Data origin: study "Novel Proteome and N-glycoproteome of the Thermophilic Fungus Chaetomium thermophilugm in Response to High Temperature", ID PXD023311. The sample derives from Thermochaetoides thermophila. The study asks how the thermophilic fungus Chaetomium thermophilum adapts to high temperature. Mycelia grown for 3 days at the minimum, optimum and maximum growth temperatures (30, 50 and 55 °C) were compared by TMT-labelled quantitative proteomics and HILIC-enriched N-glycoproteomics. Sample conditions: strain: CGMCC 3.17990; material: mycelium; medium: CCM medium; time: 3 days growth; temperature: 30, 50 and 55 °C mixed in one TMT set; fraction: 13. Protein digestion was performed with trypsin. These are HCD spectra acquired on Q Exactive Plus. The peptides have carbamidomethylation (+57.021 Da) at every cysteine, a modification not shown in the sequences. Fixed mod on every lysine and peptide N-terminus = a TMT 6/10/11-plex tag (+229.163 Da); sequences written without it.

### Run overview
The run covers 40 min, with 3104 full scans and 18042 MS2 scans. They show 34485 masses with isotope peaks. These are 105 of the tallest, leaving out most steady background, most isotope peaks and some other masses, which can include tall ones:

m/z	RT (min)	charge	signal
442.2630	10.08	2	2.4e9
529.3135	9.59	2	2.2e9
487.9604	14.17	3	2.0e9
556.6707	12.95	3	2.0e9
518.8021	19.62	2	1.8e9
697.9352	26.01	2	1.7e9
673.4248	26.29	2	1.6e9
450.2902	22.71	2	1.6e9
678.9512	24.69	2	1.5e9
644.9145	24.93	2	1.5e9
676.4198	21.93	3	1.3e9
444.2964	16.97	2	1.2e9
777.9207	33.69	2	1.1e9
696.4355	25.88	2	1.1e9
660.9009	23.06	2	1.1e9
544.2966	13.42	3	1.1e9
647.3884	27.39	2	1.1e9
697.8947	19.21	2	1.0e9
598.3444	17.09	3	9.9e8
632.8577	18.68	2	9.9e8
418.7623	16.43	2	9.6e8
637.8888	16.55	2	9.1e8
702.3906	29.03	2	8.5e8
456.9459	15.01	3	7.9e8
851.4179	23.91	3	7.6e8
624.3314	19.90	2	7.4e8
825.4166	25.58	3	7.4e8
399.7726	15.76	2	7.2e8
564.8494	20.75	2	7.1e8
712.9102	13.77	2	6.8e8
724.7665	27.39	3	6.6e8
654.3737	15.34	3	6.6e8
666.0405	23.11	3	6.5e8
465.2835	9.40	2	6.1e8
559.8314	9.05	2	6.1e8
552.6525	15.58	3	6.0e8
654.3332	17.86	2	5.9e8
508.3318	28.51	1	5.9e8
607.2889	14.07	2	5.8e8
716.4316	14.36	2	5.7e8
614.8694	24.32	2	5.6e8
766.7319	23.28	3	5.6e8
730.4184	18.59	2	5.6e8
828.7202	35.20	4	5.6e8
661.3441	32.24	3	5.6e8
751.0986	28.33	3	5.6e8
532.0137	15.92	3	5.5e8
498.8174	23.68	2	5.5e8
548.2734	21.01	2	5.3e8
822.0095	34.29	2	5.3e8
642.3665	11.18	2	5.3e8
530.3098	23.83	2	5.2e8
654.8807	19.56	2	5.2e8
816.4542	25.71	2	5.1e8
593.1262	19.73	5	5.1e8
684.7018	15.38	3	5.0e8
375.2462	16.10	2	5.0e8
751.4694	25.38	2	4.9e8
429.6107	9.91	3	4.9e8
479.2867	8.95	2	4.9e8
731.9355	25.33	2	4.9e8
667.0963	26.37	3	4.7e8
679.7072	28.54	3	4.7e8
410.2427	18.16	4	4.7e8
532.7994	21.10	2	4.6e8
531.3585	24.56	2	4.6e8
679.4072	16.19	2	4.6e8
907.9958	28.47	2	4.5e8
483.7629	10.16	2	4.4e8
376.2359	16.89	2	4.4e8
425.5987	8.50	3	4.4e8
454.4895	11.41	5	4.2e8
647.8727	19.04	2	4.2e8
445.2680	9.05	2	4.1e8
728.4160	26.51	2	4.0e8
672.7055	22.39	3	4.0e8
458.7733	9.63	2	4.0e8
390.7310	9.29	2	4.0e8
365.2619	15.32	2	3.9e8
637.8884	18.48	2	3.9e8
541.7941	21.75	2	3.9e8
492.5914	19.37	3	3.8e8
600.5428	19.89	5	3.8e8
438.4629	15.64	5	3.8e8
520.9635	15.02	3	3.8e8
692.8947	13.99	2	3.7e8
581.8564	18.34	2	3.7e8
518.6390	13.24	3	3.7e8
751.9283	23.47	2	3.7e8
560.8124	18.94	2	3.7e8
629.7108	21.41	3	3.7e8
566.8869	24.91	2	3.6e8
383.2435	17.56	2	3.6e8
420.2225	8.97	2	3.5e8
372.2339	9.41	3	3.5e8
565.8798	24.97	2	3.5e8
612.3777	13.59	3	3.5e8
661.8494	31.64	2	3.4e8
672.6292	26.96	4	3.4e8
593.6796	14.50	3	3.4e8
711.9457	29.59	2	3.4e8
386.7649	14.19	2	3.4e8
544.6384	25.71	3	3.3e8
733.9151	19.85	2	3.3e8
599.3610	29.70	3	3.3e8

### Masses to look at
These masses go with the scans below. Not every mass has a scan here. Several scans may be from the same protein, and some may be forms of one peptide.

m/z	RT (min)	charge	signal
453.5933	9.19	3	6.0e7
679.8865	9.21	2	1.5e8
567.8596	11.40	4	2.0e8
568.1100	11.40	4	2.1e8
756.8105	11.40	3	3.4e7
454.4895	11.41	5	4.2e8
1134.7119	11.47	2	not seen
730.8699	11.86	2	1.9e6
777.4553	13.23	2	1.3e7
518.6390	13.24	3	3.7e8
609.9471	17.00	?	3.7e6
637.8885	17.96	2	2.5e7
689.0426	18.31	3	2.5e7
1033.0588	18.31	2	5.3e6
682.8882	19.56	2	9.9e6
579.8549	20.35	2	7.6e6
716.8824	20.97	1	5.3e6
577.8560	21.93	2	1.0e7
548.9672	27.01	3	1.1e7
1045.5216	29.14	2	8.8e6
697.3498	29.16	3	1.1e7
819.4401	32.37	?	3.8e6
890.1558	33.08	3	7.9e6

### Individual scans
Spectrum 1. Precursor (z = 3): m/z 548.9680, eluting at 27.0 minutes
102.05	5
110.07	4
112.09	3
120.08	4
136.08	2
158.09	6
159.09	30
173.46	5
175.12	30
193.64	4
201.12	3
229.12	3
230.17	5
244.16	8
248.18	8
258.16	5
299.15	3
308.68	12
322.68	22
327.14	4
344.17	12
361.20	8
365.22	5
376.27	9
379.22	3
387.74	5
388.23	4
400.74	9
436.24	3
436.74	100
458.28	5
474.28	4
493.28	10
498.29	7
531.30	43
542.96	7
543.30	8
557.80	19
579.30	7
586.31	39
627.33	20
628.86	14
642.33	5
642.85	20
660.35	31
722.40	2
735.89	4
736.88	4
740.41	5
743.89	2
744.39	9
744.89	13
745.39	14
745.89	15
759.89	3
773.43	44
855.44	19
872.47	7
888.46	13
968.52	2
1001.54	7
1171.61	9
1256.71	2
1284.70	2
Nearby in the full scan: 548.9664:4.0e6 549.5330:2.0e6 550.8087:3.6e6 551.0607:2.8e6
Fragment annotation:
mz,ion
102.05,immonium E
112.09,immonium R-NH3
158.09,y1-NH3
159.09,immonium W
175.12,y1
193.64,b1++
201.12,internal-LD-CO
229.12,internal-LD
230.17,whole tag
258.16,b2++
322.68,b3++
344.17,y2-NH3
361.20,y2
379.22,b4++
436.74,b5++
474.28,y3
493.28,b6++
498.29,b2-NH3
531.30,y4
542.96,parent-H2O+++
543.30,parent-H2O+++ isotope
557.80,b7++
586.31,b8++
627.33,b3-NH3
642.33,y5-H2O
642.85,b9++
660.35,y5
735.89,b10++
740.41,b4-NH3
773.43,y6
855.44,b5-NH3
872.47,b5
888.46,y7
968.52,b6-NH3
1001.54,y8
1171.61,b8
1284.70,b9
Hits:
* REELDLEGLWR [high]
Source protein: ATPase synthesis protein 25 (CTHT_0035570, G0S6Z3, Chaetomium thermophilum)

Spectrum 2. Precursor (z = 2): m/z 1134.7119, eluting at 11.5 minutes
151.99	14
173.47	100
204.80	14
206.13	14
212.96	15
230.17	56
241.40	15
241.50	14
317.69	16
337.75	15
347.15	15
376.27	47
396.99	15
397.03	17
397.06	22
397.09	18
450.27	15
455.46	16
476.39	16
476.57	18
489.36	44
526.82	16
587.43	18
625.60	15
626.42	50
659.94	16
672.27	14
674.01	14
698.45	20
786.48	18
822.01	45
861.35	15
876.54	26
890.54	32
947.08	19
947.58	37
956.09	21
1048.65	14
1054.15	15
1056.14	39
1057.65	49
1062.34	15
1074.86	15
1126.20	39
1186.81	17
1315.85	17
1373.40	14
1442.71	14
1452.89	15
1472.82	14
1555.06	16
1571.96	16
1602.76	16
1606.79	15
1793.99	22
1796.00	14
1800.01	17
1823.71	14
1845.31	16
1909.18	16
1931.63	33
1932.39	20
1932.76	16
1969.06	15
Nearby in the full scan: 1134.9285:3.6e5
Fragment annotation:
mz,ion
230.17,whole tag
376.27,y1
489.36,y2
587.43,b1
626.42,y3
786.48,b7++
822.01,b8++
890.54,b9++
947.08,b10++
947.58,b10++ isotope
1126.20,parent-NH3++
1186.81,b4
1315.85,b5
1571.96,b7
Hits:
* KKLEEQQAHLK [high]
Source protein: ATPase inhibitor, mitochondrial (CTHT_0054400, G0SBQ4, Chaetomium thermophilum)

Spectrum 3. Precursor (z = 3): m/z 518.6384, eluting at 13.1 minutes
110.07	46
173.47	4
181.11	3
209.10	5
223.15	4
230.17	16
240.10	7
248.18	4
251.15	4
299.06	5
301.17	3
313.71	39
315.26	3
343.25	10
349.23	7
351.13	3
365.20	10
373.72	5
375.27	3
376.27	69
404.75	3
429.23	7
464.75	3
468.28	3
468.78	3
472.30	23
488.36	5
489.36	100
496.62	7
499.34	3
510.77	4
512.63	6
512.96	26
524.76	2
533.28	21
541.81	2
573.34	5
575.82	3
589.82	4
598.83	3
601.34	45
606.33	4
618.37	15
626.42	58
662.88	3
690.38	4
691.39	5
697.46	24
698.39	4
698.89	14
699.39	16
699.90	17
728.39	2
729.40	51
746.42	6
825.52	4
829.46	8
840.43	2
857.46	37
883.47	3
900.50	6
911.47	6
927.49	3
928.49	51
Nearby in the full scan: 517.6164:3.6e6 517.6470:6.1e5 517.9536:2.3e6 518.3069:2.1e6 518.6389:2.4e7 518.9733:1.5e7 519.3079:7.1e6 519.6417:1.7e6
Relative to scan 2, the neutral mass is about 714.52 Da lighter. Recurring here: that scan's y1, y2 and y3. Shifted by that mass, divided by the ion's charge: scan 2's b4 to 472.30 (b2 here), b5 to 601.34 (b3 here), b7 to 857.46 (b5 here), b9++ to 533.28 (b7++ here), b10++ to 589.82 (b8++ here).
Fragment annotation:
mz,ion
110.07,immonium H
181.11,internal-AH-CO
209.10,internal-AH
223.15,internal-HL-CO
230.17,whole tag
251.15,internal-HL
313.71,y3++
315.26,a1
343.25,b1
349.23,y4++
376.27,y1
404.75,y5-NH3++
468.78,y6-NH3++
472.30,b2
489.36,y2
512.63,parent-H2O+++
512.96,parent-NH3+++
524.76,b7-NH3++
533.28,b7++
541.81,y7++
573.34,a3
589.82,b8++
601.34,b3
606.33,y8++
626.42,y3
697.46,y4
729.40,b4
825.52,y5
829.46,a5
840.43,b5-NH3
857.46,b5
900.50,a6
911.47,b6-NH3
928.49,b6
Hits:
* LEEQQAHLK [high]
Source protein: ATPase inhibitor, mitochondrial (CTHT_0054400, G0SBQ4, Chaetomium thermophilum)

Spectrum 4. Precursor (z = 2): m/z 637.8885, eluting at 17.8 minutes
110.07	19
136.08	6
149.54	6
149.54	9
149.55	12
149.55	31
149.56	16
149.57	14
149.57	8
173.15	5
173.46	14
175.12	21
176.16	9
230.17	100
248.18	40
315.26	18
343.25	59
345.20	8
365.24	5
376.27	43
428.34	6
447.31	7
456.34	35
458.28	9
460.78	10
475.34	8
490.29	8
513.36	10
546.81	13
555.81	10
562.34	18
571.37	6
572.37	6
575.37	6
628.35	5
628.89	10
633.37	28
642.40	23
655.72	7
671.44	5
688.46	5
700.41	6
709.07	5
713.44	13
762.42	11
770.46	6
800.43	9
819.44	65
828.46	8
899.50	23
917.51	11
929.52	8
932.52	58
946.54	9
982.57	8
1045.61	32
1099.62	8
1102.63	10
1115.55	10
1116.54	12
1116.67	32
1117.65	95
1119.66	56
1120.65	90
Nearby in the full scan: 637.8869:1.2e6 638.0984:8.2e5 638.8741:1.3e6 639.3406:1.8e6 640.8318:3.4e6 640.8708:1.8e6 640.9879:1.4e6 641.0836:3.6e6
Fragment annotation:
mz,ion
230.17,whole tag
315.26,a1
343.25,b1
376.27,y1
428.34,a2
456.34,b2
513.36,b3
562.34,y3
633.37,y4
642.40,b4
713.44,b5
762.42,y5
770.46,b6
819.44,y6
899.50,b7
932.52,y7
Hits:
* LIGEAGEK [high]
Source protein: Putative thioredoxin protein (CTHT_0073130, G0SHR8, Chaetomium thermophilum)

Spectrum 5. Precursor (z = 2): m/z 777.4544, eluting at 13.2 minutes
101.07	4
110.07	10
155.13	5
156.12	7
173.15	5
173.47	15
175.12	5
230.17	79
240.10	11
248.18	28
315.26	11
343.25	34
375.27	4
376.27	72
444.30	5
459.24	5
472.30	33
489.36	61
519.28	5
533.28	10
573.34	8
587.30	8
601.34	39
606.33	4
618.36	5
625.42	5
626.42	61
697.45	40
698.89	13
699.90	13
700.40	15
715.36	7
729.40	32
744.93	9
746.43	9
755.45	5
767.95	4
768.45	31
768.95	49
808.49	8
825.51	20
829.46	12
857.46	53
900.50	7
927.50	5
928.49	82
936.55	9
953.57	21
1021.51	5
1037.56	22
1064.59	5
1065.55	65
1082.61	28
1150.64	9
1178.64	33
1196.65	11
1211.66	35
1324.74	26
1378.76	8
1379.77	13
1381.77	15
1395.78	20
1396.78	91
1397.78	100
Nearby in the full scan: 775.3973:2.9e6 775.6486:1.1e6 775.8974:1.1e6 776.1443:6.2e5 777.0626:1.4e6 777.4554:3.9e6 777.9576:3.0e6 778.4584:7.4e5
Same neutral mass as scan 3, at another charge and at about the same time. The peaks in common include scan 3's b6, b7++, y1, y2, y3, y4, y5 and y8++.
Fragment annotation:
mz,ion
101.07,immonium Q
110.07,immonium H
230.17,whole tag
315.26,a1
343.25,b1
376.27,y1
444.30,a2
472.30,b2
489.36,y2
533.28,b7++
573.34,a3
601.34,b3
606.33,y8++
626.42,y3
697.45,y4
729.40,b4
768.45,parent-H2O++
768.95,parent-NH3++
808.49,y5-NH3
825.51,y5
829.46,a5
857.46,b5
900.50,a6
928.49,b6
936.55,y6-NH3
953.57,y6
1037.56,a7
1065.55,b7
1082.61,y7
1150.64,a8
1178.64,b8
1211.66,y8
Hits:
* LEEQQAHLK [high]
Source protein: ATPase inhibitor, mitochondrial (CTHT_0054400, G0SBQ4, Chaetomium thermophilum)

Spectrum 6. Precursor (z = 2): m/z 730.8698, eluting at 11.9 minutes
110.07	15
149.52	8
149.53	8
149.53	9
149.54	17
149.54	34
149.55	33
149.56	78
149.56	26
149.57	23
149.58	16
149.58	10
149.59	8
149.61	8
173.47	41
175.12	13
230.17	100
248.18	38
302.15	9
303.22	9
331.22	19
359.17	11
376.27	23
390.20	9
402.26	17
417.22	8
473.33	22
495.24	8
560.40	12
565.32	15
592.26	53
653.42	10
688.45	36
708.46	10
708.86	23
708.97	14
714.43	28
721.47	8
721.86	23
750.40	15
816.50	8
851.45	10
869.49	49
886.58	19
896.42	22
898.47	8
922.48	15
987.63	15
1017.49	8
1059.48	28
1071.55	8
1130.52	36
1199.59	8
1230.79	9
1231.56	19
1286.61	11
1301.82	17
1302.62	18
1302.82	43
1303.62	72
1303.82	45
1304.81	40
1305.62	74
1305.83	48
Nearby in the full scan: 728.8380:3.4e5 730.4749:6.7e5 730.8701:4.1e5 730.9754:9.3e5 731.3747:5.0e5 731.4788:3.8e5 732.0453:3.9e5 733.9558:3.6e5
Fragment annotation:
mz,ion
175.12,y1
230.17,whole tag
302.15,y3-NH3
303.22,a1
331.22,b1
359.17,y4-NH3
402.26,b2
565.32,b3
721.86,parent-H2O++
750.40,b6
851.45,b7
896.42,y10
922.48,b8
1059.48,y11
1130.52,y12
1199.59,b11
1286.61,b12
Hits:
* TAYGGATAYGGSR [high]
Source protein: Transcription elongation factor SPT5 (CTHT_0018030, G0S2P9, Chaetomium thermophilum)

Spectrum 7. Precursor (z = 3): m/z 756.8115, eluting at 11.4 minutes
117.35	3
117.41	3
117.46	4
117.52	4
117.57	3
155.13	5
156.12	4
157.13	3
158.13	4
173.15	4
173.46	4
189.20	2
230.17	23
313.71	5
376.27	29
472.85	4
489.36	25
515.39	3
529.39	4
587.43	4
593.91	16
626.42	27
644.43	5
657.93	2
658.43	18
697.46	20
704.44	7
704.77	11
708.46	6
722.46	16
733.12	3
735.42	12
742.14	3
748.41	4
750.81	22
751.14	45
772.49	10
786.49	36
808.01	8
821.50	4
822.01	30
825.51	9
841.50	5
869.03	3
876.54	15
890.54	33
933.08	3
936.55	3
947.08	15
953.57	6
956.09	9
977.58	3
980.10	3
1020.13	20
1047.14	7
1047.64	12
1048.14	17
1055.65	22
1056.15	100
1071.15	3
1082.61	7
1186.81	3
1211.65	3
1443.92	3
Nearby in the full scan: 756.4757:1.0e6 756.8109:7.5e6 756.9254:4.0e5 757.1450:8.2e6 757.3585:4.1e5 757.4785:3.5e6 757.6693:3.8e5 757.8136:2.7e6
Same neutral mass as scan 2, in a different charge state and at about the same time. Shared peaks include scan 2's b4, b7++, b8++, b9++, b10++, y1, y2 and y3.
Fragment annotation:
mz,ion
230.17,whole tag
313.71,y3++
376.27,y1
472.85,b2++
489.36,y2
529.39,b3++
587.43,b1
593.91,b4++
626.42,y3
658.43,b5++
697.46,y4
722.46,b6++
750.81,parent-H2O+++
751.14,parent-NH3+++
786.49,b7++
822.01,b8++
825.51,y5
841.50,y10++
890.54,b9++
936.55,y6-NH3
947.08,b10++
953.57,y6
1082.61,y7
1186.81,b4
1211.65,y8
1443.92,b6
Hits:
* KKLEEQQAHLK [high]
Source protein: ATPase inhibitor, mitochondrial (CTHT_0054400, G0SBQ4, Chaetomium thermophilum)

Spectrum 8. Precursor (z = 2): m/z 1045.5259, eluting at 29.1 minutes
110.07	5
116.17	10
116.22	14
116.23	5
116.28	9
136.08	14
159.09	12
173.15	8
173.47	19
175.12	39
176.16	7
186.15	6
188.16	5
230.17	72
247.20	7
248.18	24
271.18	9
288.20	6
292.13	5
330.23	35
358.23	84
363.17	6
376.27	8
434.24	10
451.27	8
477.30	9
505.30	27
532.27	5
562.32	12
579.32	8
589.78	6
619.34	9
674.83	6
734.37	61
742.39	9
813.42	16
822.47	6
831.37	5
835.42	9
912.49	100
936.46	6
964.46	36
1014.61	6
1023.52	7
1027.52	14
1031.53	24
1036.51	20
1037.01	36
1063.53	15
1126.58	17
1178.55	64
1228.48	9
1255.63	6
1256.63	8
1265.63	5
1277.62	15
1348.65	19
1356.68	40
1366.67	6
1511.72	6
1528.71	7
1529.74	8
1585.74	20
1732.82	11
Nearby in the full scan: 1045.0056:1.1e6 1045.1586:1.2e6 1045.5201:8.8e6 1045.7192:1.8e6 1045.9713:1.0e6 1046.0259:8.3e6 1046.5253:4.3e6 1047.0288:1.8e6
Fragment annotation:
mz,ion
136.08,immonium Y
175.12,y1
230.17,whole tag
271.18,y2-NH3
288.20,y2
292.13,internal-YQ
330.23,a1
358.23,b1
363.17,internal-AYQ
434.24,y3-NH3
451.27,y3
477.30,a2
505.30,b2
562.32,b3
579.32,y4
619.34,b4
734.37,b5
742.39,y5
813.42,y6
835.42,b6
912.49,y7
936.46,a7
964.46,b7
1027.52,y8
1036.51,parent-H2O++
1037.01,parent-NH3++
1063.53,b8
1126.58,y9
1178.55,b9
1255.63,y10
1256.63,y10 isotope
1277.62,b10
1348.65,b11
1356.68,y11
1511.72,b12
1528.71,y13
1585.74,y14
1732.82,y15
Hits:
* QFGGDTEVDVAYQYLR [high]
Source protein: Tryptophan--tRNA ligase, cytoplasmic (CTHT_0061760, G0SFE5, Chaetomium thermophilum)

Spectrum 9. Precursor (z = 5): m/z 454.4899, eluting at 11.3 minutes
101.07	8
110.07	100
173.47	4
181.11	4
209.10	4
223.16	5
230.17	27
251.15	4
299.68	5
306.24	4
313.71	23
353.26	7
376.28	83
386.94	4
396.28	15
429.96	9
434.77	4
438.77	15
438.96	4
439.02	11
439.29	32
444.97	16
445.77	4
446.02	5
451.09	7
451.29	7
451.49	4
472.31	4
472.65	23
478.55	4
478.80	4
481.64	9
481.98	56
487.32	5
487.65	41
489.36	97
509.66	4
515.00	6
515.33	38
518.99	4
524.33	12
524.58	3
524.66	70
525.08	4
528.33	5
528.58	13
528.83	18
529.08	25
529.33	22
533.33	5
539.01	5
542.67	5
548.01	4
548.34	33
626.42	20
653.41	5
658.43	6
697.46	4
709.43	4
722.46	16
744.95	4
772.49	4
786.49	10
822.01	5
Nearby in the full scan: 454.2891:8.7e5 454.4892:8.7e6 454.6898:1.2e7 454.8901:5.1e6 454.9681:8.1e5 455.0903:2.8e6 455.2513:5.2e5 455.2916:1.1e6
The same neutral mass as scan 7, at another charge and at about the same time. Shared peaks include that scan's b6++, b7++, b8++, y1, y2, y3, y3++ and y4.
Fragment annotation:
mz,ion
101.07,immonium Q
110.07,immonium H
181.11,internal-AH-CO
209.10,internal-AH
223.16,internal-HL-CO
230.17,whole tag
251.15,internal-HL
313.71,y3++
353.26,b3+++
376.28,y1
396.28,b4+++
439.29,b5+++
451.09,parent-NH3^5
451.29,parent-NH3^5 isotope
451.49,parent-NH3^5 2nd isotope
481.98,b6+++
489.36,y2
524.66,b7+++
548.34,b8+++
626.42,y3
658.43,b5++
697.46,y4
722.46,b6++
786.49,b7++
822.01,b8++
Hits:
* KKLEEQQAHLK [high]
Source protein: ATPase inhibitor, mitochondrial (CTHT_0054400, G0SBQ4, Chaetomium thermophilum)

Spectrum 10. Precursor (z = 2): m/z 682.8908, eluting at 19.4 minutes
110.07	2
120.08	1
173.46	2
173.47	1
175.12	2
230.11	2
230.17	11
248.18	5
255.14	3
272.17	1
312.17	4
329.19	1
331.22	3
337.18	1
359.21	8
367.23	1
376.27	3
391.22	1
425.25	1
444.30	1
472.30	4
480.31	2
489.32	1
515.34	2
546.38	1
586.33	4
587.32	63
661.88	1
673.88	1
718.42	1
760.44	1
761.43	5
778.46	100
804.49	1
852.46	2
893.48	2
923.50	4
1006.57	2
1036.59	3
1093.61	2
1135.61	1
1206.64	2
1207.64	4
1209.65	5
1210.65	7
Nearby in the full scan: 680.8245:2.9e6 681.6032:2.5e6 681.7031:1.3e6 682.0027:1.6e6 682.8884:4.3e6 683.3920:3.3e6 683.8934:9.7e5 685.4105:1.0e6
Fragment annotation:
mz,ion
175.12,y1
230.17,whole tag
255.14,y2-NH3
272.17,y2
312.17,y3-NH3
329.19,y3
331.22,a1
337.18,internal-PPAA
359.21,b1
425.25,y4-NH3
444.30,a2
472.30,b2
587.32,b3
673.88,parent-H2O++
761.43,y8-NH3
778.46,y8
852.46,b6
893.48,y9
923.50,b7
1006.57,y10
1036.59,b8
1093.61,b9
Hits:
* ELDPPAALGPR [high]
Source protein: ATPase synthesis protein 25 (CTHT_0035570, G0S6Z3, Chaetomium thermophilum)

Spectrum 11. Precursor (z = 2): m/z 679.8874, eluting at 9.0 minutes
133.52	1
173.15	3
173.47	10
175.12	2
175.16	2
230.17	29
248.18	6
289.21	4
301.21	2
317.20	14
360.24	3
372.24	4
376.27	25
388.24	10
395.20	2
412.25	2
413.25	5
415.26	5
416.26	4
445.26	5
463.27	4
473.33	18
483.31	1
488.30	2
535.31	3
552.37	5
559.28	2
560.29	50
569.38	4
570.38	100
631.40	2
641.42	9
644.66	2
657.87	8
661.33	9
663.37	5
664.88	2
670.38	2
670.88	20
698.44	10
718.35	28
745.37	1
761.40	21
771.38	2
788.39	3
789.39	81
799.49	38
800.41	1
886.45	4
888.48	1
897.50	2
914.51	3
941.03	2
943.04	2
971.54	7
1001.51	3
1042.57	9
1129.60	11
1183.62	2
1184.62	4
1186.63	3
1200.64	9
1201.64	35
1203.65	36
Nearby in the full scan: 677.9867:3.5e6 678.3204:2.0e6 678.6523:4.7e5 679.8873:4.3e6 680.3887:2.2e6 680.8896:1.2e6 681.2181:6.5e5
Fragment annotation:
mz,ion
230.17,whole tag
289.21,a1
317.20,b1
360.24,a2
376.27,y1
388.24,b2
445.26,b3
473.33,y2
552.37,y3-H2O
560.29,b4
570.38,y3
641.42,y4
661.33,b5
670.88,parent-H2O++
698.44,y5
718.35,b6
761.40,a7
771.38,b7-H2O
789.39,b7
799.49,y6
886.45,b8
914.51,y7
971.54,y8
1042.57,y9
Hits:
* SAGDTGAPPK [high]
Source protein: ATPase inhibitor, mitochondrial (CTHT_0054400, G0SBQ4, Chaetomium thermophilum)

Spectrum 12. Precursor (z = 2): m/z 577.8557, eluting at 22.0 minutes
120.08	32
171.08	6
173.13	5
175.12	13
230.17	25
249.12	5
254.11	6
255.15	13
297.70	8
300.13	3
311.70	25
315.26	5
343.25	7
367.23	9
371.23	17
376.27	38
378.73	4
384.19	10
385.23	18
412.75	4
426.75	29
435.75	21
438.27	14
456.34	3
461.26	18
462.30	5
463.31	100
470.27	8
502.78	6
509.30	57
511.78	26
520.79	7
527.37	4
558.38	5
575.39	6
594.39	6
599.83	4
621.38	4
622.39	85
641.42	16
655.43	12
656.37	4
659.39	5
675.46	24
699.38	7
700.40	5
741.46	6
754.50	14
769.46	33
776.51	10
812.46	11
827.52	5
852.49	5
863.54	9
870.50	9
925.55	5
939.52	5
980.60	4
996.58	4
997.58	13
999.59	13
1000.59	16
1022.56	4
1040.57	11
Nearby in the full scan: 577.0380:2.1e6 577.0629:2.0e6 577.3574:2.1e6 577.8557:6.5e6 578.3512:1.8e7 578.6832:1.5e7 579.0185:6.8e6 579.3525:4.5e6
Fragment annotation:
mz,ion
175.12,y1
230.17,whole tag
315.26,a1
343.25,b1
384.19,y3-NH3
456.34,b2
641.42,b4
699.38,y6
754.50,b5
812.46,y7
980.60,b7
Hits:
* LLGQLPER [fairly high]
Source protein: t-SNARE coiled-coil homology domain-containing protein (CTHT_0060980, G0SF67, Chaetomium thermophilum)
Likely interfering peptide: HAALFTSTVLSK (3+), giving y1 376.27, b2 438.27, y2 463.31, b3 509.30, b4 622.39, y4 675.46, b5 769.46, y5 776.51, y6 863.54, b6 870.50

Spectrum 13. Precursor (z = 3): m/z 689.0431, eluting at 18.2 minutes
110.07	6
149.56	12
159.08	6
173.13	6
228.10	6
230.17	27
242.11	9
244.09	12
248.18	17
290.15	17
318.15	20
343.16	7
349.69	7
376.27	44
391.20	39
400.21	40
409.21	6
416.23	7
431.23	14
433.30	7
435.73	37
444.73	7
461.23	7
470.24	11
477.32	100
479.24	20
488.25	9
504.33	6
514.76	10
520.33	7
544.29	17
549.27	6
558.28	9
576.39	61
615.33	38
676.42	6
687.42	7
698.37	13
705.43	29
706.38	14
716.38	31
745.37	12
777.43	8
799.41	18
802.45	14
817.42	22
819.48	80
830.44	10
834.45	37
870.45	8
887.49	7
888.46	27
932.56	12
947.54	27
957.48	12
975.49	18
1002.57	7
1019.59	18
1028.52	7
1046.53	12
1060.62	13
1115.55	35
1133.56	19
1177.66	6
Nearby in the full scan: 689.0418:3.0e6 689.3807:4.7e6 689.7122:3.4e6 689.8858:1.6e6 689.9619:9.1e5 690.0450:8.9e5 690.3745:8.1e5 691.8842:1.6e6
Fragment annotation:
mz,ion
159.08,internal-AS
230.17,whole tag
244.09,internal-NE
343.16,internal-NEV
376.27,y1
416.23,b2
477.32,y2
544.29,b4
576.39,y3
615.33,b5
687.42,y4-H2O
698.37,b6-H2O
705.43,y4
716.38,b6
799.41,b7-H2O
802.45,y5-NH3
817.42,b7
819.48,y5
870.45,b8-H2O
888.46,b8
932.56,y6
957.48,b9-H2O
975.49,b9
1002.57,y7-NH3
1019.59,y7
1028.52,b10-H2O
1046.53,b10
1115.55,b11-H2O
1133.56,b11
1177.66,y9
Hits:
* ADGAATTASASINEVTK [high]
Source protein: t-SNARE coiled-coil homology domain-containing protein (CTHT_0060980, G0SF67, Chaetomium thermophilum)

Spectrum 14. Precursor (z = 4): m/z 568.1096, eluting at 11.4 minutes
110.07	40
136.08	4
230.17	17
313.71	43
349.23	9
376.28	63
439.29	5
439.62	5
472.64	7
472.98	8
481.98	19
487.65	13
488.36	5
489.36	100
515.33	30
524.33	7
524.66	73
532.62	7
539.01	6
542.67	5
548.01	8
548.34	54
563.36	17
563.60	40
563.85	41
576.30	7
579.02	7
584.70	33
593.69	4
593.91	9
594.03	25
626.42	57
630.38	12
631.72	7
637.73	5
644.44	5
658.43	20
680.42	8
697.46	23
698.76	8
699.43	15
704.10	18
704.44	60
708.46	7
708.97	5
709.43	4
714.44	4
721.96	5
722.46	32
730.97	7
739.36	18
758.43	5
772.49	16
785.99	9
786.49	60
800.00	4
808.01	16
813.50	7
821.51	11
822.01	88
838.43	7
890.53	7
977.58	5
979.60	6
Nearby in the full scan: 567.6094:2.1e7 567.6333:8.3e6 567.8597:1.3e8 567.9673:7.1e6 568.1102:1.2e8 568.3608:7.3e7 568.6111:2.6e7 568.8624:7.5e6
Fragment annotation:
mz,ion
110.07,immonium H
230.17,whole tag
313.71,y3++
349.23,y4++
376.28,y1
439.29,b5+++
439.62,b5+++ isotope
481.98,b6+++
489.36,y2
524.66,b7+++
548.34,b8+++
563.36,parent-H2O++++
563.60,parent-NH3++++
563.85,parent-NH3++++ isotope
593.91,b4++
594.03,b9+++
626.42,y3
631.72,b10+++
658.43,b5++
697.46,y4
722.46,b6++
786.49,b7++
813.50,b8-NH3++
822.01,b8++
890.53,b9++
Hits:
* KKLEEQQAHLK isolated at M+1 [high]
Source protein: ATPase inhibitor, mitochondrial (CTHT_0054400, G0SBQ4, Chaetomium thermophilum)

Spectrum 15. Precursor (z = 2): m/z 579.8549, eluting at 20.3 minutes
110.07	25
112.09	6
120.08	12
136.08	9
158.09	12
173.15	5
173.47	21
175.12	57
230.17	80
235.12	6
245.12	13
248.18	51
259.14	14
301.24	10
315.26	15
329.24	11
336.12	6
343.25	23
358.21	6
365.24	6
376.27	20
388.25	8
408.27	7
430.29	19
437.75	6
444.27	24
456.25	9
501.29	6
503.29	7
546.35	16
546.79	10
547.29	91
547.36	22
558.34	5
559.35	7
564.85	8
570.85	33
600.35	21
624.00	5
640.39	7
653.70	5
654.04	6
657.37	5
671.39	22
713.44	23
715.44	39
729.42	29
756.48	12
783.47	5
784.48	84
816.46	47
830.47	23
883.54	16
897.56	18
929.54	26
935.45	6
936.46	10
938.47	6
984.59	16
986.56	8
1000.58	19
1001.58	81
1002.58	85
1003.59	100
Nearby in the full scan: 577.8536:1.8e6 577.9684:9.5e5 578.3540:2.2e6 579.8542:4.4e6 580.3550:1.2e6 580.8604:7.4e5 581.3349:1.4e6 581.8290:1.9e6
Fragment annotation:
mz,ion
112.09,immonium R-NH3
158.09,y1-NH3
175.12,y1
230.17,whole tag
245.12,y2-NH3
315.26,a1
343.25,b1
358.21,y3-NH3
430.29,b2
570.85,parent-H2O++
671.39,b5
729.42,y7
756.48,a6
784.48,b6
816.46,y8
897.56,b7
984.59,b8
Hits:
* LSPSGLISR [fairly high]
Source protein: Probable vacuolar protein sorting-associated protein 16 homolog (CTHT_0026760, G0S6M7, Chaetomium thermophilum)

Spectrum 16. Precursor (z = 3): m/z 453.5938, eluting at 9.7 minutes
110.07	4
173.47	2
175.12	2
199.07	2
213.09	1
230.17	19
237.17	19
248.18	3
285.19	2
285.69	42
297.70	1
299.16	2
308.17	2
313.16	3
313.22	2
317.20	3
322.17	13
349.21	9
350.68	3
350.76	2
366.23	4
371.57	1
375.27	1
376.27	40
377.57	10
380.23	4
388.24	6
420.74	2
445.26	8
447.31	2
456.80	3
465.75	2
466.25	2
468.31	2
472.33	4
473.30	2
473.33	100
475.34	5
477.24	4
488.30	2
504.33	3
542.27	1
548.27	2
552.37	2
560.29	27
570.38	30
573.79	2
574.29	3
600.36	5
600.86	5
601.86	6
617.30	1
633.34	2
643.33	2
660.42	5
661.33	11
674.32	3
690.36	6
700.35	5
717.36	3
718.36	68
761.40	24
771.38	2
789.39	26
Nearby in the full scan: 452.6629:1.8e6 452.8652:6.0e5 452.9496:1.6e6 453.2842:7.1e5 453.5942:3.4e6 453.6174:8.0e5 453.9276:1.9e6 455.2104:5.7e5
Same neutral mass as scan 11, at another charge. Shared peaks include that scan's b3, b4, b5, b6, b7, y1, y2 and y3.
Fragment annotation:
mz,ion
230.17,whole tag
237.17,y2++
285.69,y3++
317.20,b1
376.27,y1
388.24,b2
445.26,b3
473.33,y2
542.27,b4-H2O
552.37,y3-H2O
560.29,b4
570.38,y3
633.34,a5
643.33,b5-H2O
661.33,b5
690.36,a6
700.35,b6-H2O
718.36,b6
761.40,a7
771.38,b7-H2O
789.39,b7
Hits:
* SAGDTGAPPK [high]
Source protein: ATPase inhibitor, mitochondrial (CTHT_0054400, G0SBQ4, Chaetomium thermophilum)

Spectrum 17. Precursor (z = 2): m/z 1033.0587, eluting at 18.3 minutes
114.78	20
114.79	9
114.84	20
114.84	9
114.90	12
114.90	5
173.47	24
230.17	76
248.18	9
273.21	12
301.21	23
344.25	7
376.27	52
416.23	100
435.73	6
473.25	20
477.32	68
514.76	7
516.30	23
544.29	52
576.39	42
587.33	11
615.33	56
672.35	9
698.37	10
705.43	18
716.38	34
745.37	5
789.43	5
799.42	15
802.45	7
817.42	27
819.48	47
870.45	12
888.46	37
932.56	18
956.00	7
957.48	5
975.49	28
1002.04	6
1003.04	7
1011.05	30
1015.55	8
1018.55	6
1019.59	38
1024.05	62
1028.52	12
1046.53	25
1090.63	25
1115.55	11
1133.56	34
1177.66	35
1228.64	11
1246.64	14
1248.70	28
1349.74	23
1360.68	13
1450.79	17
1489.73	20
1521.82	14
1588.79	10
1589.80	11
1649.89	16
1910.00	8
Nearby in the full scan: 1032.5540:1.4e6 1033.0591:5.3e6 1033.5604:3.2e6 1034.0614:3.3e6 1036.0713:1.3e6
Same neutral mass as scan 13, in a different charge state and at about the same time. Recurring here: that scan's y1, y2, y3, y4, y5, y6, y7 and y9.
Fragment annotation:
mz,ion
230.17,whole tag
273.21,a1
301.21,b1
376.27,y1
416.23,b2
473.25,b3
477.32,y2
516.30,a4
544.29,b4
576.39,y3
587.33,a5
615.33,b5
698.37,b6-H2O
705.43,y4
716.38,b6
789.43,a7
799.42,b7-H2O
802.45,y5-NH3
817.42,b7
819.48,y5
870.45,b8-H2O
888.46,b8
932.56,y6
957.48,b9-H2O
975.49,b9
1019.59,y7
1024.05,parent-H2O++
1028.52,b10-H2O
1046.53,b10
1090.63,y8
1115.55,b11-H2O
1133.56,b11
1177.66,y9
1228.64,b12-H2O
1246.64,b12
1248.70,y10
1349.74,y11
1360.68,b13
1450.79,y12
1489.73,b14
1521.82,y13
1588.79,b15
1589.80,b15 isotope
1649.89,y15
Hits:
* ADGAATTASASINEVTK [high]
Source protein: t-SNARE coiled-coil homology domain-containing protein (CTHT_0060980, G0SF67, Chaetomium thermophilum)

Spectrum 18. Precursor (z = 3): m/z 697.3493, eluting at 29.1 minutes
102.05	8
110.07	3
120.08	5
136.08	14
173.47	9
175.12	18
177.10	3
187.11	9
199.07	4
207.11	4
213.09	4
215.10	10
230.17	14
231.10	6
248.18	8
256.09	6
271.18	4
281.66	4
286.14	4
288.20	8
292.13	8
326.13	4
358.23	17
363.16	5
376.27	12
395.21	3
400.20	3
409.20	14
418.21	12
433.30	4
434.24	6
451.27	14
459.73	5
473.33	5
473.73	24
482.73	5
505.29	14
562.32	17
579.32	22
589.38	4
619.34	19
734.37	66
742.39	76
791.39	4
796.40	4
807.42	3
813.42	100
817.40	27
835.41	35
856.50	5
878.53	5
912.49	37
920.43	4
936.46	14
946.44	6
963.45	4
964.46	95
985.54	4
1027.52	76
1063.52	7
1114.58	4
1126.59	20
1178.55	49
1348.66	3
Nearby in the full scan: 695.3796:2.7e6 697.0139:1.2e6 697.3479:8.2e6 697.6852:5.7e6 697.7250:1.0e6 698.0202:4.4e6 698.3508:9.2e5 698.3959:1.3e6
Same neutral mass as scan 8, at another charge and at about the same time. Recurring here: that scan's y2, y3, y4, y5, y6, y7, y8 and y9.
Fragment annotation:
mz,ion
102.05,immonium E
120.08,immonium F
136.08,immonium Y
175.12,y1
187.11,internal-VD-CO
213.09,internal-TE-H2O
215.10,internal-VD
230.17,whole tag
231.10,internal-TE
271.18,y2-NH3
286.14,internal-DVA
288.20,y2
292.13,internal-YQ
358.23,b1
363.16,internal-AYQ
434.24,y3-NH3
451.27,y3
505.29,b2
562.32,b3
579.32,y4
619.34,b4
734.37,b5
742.39,y5
796.40,y6-NH3
807.42,a6
813.42,y6
817.40,b6-H2O
835.41,b6
912.49,y7
936.46,a7
946.44,b7-H2O
964.46,b7
1027.52,y8
1063.52,b8
1126.59,y9
1178.55,b9
1348.66,b11
Hits:
* QFGGDTEVDVAYQYLR [high]
Source protein: Tryptophan--tRNA ligase, cytoplasmic (CTHT_0061760, G0SFE5, Chaetomium thermophilum)

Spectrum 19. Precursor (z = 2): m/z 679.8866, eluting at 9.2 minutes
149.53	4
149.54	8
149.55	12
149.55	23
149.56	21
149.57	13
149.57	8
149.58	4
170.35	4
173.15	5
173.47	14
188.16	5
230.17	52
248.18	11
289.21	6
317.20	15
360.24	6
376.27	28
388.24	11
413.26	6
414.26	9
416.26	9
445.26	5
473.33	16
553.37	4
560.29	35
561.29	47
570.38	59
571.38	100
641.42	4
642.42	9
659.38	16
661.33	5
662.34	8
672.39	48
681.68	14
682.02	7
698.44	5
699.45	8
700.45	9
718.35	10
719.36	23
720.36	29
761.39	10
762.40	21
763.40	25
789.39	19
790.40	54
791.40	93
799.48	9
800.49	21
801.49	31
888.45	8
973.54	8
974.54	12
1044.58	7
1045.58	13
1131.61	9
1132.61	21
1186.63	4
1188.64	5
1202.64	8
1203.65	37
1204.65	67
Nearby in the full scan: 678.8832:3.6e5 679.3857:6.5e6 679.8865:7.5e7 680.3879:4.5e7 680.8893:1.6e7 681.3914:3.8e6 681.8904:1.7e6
Same neutral mass as scan 16, in a different charge state and at about the same time. Recurring here: scan 16's b3, b4, b5, b6, b7, y1, y2 and y3.
Fragment annotation:
mz,ion
230.17,whole tag
289.21,a1
317.20,b1
360.24,a2
376.27,y1
388.24,b2
445.26,b3
473.33,y2
560.29,b4
570.38,y3
641.42,y4
661.33,b5
698.44,y5
718.35,b6
761.39,a7
789.39,b7
799.48,y6
Hits:
* SAGDTGAPPK [high]
Source protein: ATPase inhibitor, mitochondrial (CTHT_0054400, G0SBQ4, Chaetomium thermophilum)

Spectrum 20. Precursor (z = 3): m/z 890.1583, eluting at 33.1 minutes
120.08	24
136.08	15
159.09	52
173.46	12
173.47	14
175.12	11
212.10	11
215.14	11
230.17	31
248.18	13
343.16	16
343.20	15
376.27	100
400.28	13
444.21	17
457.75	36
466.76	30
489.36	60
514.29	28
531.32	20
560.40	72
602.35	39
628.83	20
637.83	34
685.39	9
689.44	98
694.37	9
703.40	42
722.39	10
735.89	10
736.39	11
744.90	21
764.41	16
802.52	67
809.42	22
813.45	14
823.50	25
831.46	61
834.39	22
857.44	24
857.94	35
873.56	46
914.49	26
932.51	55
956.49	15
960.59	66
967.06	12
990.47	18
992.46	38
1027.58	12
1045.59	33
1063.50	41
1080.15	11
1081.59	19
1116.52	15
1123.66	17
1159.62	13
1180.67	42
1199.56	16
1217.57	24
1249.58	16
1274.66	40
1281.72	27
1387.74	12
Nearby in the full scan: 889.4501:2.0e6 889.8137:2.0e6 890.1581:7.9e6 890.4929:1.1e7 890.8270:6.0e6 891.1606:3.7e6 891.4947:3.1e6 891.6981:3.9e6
Fragment annotation:
mz,ion
136.08,immonium Y
215.14,internal-TL
230.17,whole tag
343.16,internal-LND
343.20,internal-QTL
376.27,y1
400.28,b2
444.21,internal-TLND
489.36,y2
531.32,b3
560.40,y3
602.35,b4
685.39,b5-H2O
689.44,y4
703.40,b5
802.52,y5
813.45,b6-H2O
831.46,b6
873.56,y6
914.49,b7-H2O
932.51,b7
960.59,y7
1027.58,b8-H2O
1045.59,b8
1123.66,y8
1159.62,b9
1180.67,y9
1274.66,b10
1281.72,y10
1387.74,b11
Hits:
* AVMATQTLNDLTGYSAIEAIK [high]
Source protein: Sensitive to high expression protein 9, mitochondrial (CTHT_0037090, G0S7P7, Chaetomium thermophilum)

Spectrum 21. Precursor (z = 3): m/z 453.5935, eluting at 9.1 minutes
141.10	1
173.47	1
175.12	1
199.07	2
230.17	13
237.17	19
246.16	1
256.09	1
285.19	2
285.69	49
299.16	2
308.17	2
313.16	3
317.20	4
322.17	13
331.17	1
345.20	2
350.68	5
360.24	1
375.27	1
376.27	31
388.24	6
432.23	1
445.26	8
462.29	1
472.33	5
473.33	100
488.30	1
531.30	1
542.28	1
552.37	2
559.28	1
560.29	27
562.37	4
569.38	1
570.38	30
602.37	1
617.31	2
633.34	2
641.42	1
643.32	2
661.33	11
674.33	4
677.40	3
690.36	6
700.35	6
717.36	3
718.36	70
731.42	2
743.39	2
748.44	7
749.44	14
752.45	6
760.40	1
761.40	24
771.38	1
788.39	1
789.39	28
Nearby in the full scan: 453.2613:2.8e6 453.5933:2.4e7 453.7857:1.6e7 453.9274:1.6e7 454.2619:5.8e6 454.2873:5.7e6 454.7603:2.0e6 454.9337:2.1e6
The same neutral mass as scan 19, in a different charge state and at about the same time. Recurring here: that scan's b4, b5, b6, b7, y1, y2, y3 and y4.
Fragment annotation:
mz,ion
230.17,whole tag
237.17,y2++
285.69,y3++
317.20,b1
360.24,a2
376.27,y1
388.24,b2
445.26,b3
473.33,y2
542.28,b4-H2O
552.37,y3-H2O
560.29,b4
570.38,y3
633.34,a5
641.42,y4
643.32,b5-H2O
661.33,b5
690.36,a6
700.35,b6-H2O
718.36,b6
761.40,a7
771.38,b7-H2O
789.39,b7
Hits:
* SAGDTGAPPK [high]
Source protein: ATPase inhibitor, mitochondrial (CTHT_0054400, G0SBQ4, Chaetomium thermophilum)

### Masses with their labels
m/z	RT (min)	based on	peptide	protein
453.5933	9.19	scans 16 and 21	SAGDTGAPPK	ATPase inhibitor, mitochondrial (G0SBQ4)
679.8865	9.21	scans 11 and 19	SAGDTGAPPK	ATPase inhibitor, mitochondrial (G0SBQ4)
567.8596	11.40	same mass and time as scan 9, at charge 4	KKLEEQQAHLK	ATPase inhibitor, mitochondrial (G0SBQ4)
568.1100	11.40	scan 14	KKLEEQQAHLK isolated at M+1	ATPase inhibitor, mitochondrial (G0SBQ4)
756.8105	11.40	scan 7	KKLEEQQAHLK	ATPase inhibitor, mitochondrial (G0SBQ4)
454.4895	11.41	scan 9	KKLEEQQAHLK	ATPase inhibitor, mitochondrial (G0SBQ4)
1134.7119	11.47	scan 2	KKLEEQQAHLK	ATPase inhibitor, mitochondrial (G0SBQ4)
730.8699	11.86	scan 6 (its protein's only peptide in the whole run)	TAYGGATAYGGSR	Transcription elongation factor SPT5 (G0S2P9) (rests on one peptide)
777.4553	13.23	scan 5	LEEQQAHLK	ATPase inhibitor, mitochondrial (G0SBQ4)
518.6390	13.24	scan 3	LEEQQAHLK	ATPase inhibitor, mitochondrial (G0SBQ4)
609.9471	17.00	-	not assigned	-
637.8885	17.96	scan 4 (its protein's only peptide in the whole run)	LIGEAGEK	Putative thioredoxin protein (G0SHR8) (rests on one peptide)
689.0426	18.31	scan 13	ADGAATTASASINEVTK	t-SNARE coiled-coil homology domain-containing protein (G0SF67)
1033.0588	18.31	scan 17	ADGAATTASASINEVTK	t-SNARE coiled-coil homology domain-containing protein (G0SF67)
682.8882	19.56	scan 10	ELDPPAALGPR	ATPase synthesis protein 25 (G0S6Z3)
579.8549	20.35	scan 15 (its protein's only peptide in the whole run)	LSPSGLISR	Probable vacuolar protein sorting-associated protein 16 homolog (G0S6M7) (rests on one peptide)
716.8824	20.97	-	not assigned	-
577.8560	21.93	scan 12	LLGQLPER	t-SNARE coiled-coil homology domain-containing protein (G0SF67)
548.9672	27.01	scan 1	REELDLEGLWR	ATPase synthesis protein 25 (G0S6Z3)
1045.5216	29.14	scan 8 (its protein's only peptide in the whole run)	QFGGDTEVDVAYQYLR	Tryptophan--tRNA ligase, cytoplasmic (G0SFE5) (rests on one peptide)
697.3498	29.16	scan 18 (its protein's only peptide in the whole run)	QFGGDTEVDVAYQYLR	Tryptophan--tRNA ligase, cytoplasmic (G0SFE5) (rests on one peptide)
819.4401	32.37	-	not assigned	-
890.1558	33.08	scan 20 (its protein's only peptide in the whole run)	AVMATQTLNDLTGYSAIEAIK	Sensitive to high expression protein 9, mitochondrial (G0S7P7) (rests on one peptide)

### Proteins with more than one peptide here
- Scans 1 and 10: 2 peptides of ATPase synthesis protein 25 (CTHT_0035570, G0S6Z3, Chaetomium thermophilum). These scans cover residues 140-150 and 270-280 of its 673 residues.
- Scans 2, 3, 5, 7, 9, 11, 14, 16, 19 and 21: 3 peptides of ATPase inhibitor, mitochondrial (CTHT_0054400, G0SBQ4, Chaetomium thermophilum). These scans cover residues 28-37 and 70-80 of its 98 residues.
- Scans 12, 13 and 17: 2 peptides of t-SNARE coiled-coil homology domain-containing protein (CTHT_0060980, G0SF67, Chaetomium thermophilum). These scans cover residues 222-238 and 297-304 of its 391 residues.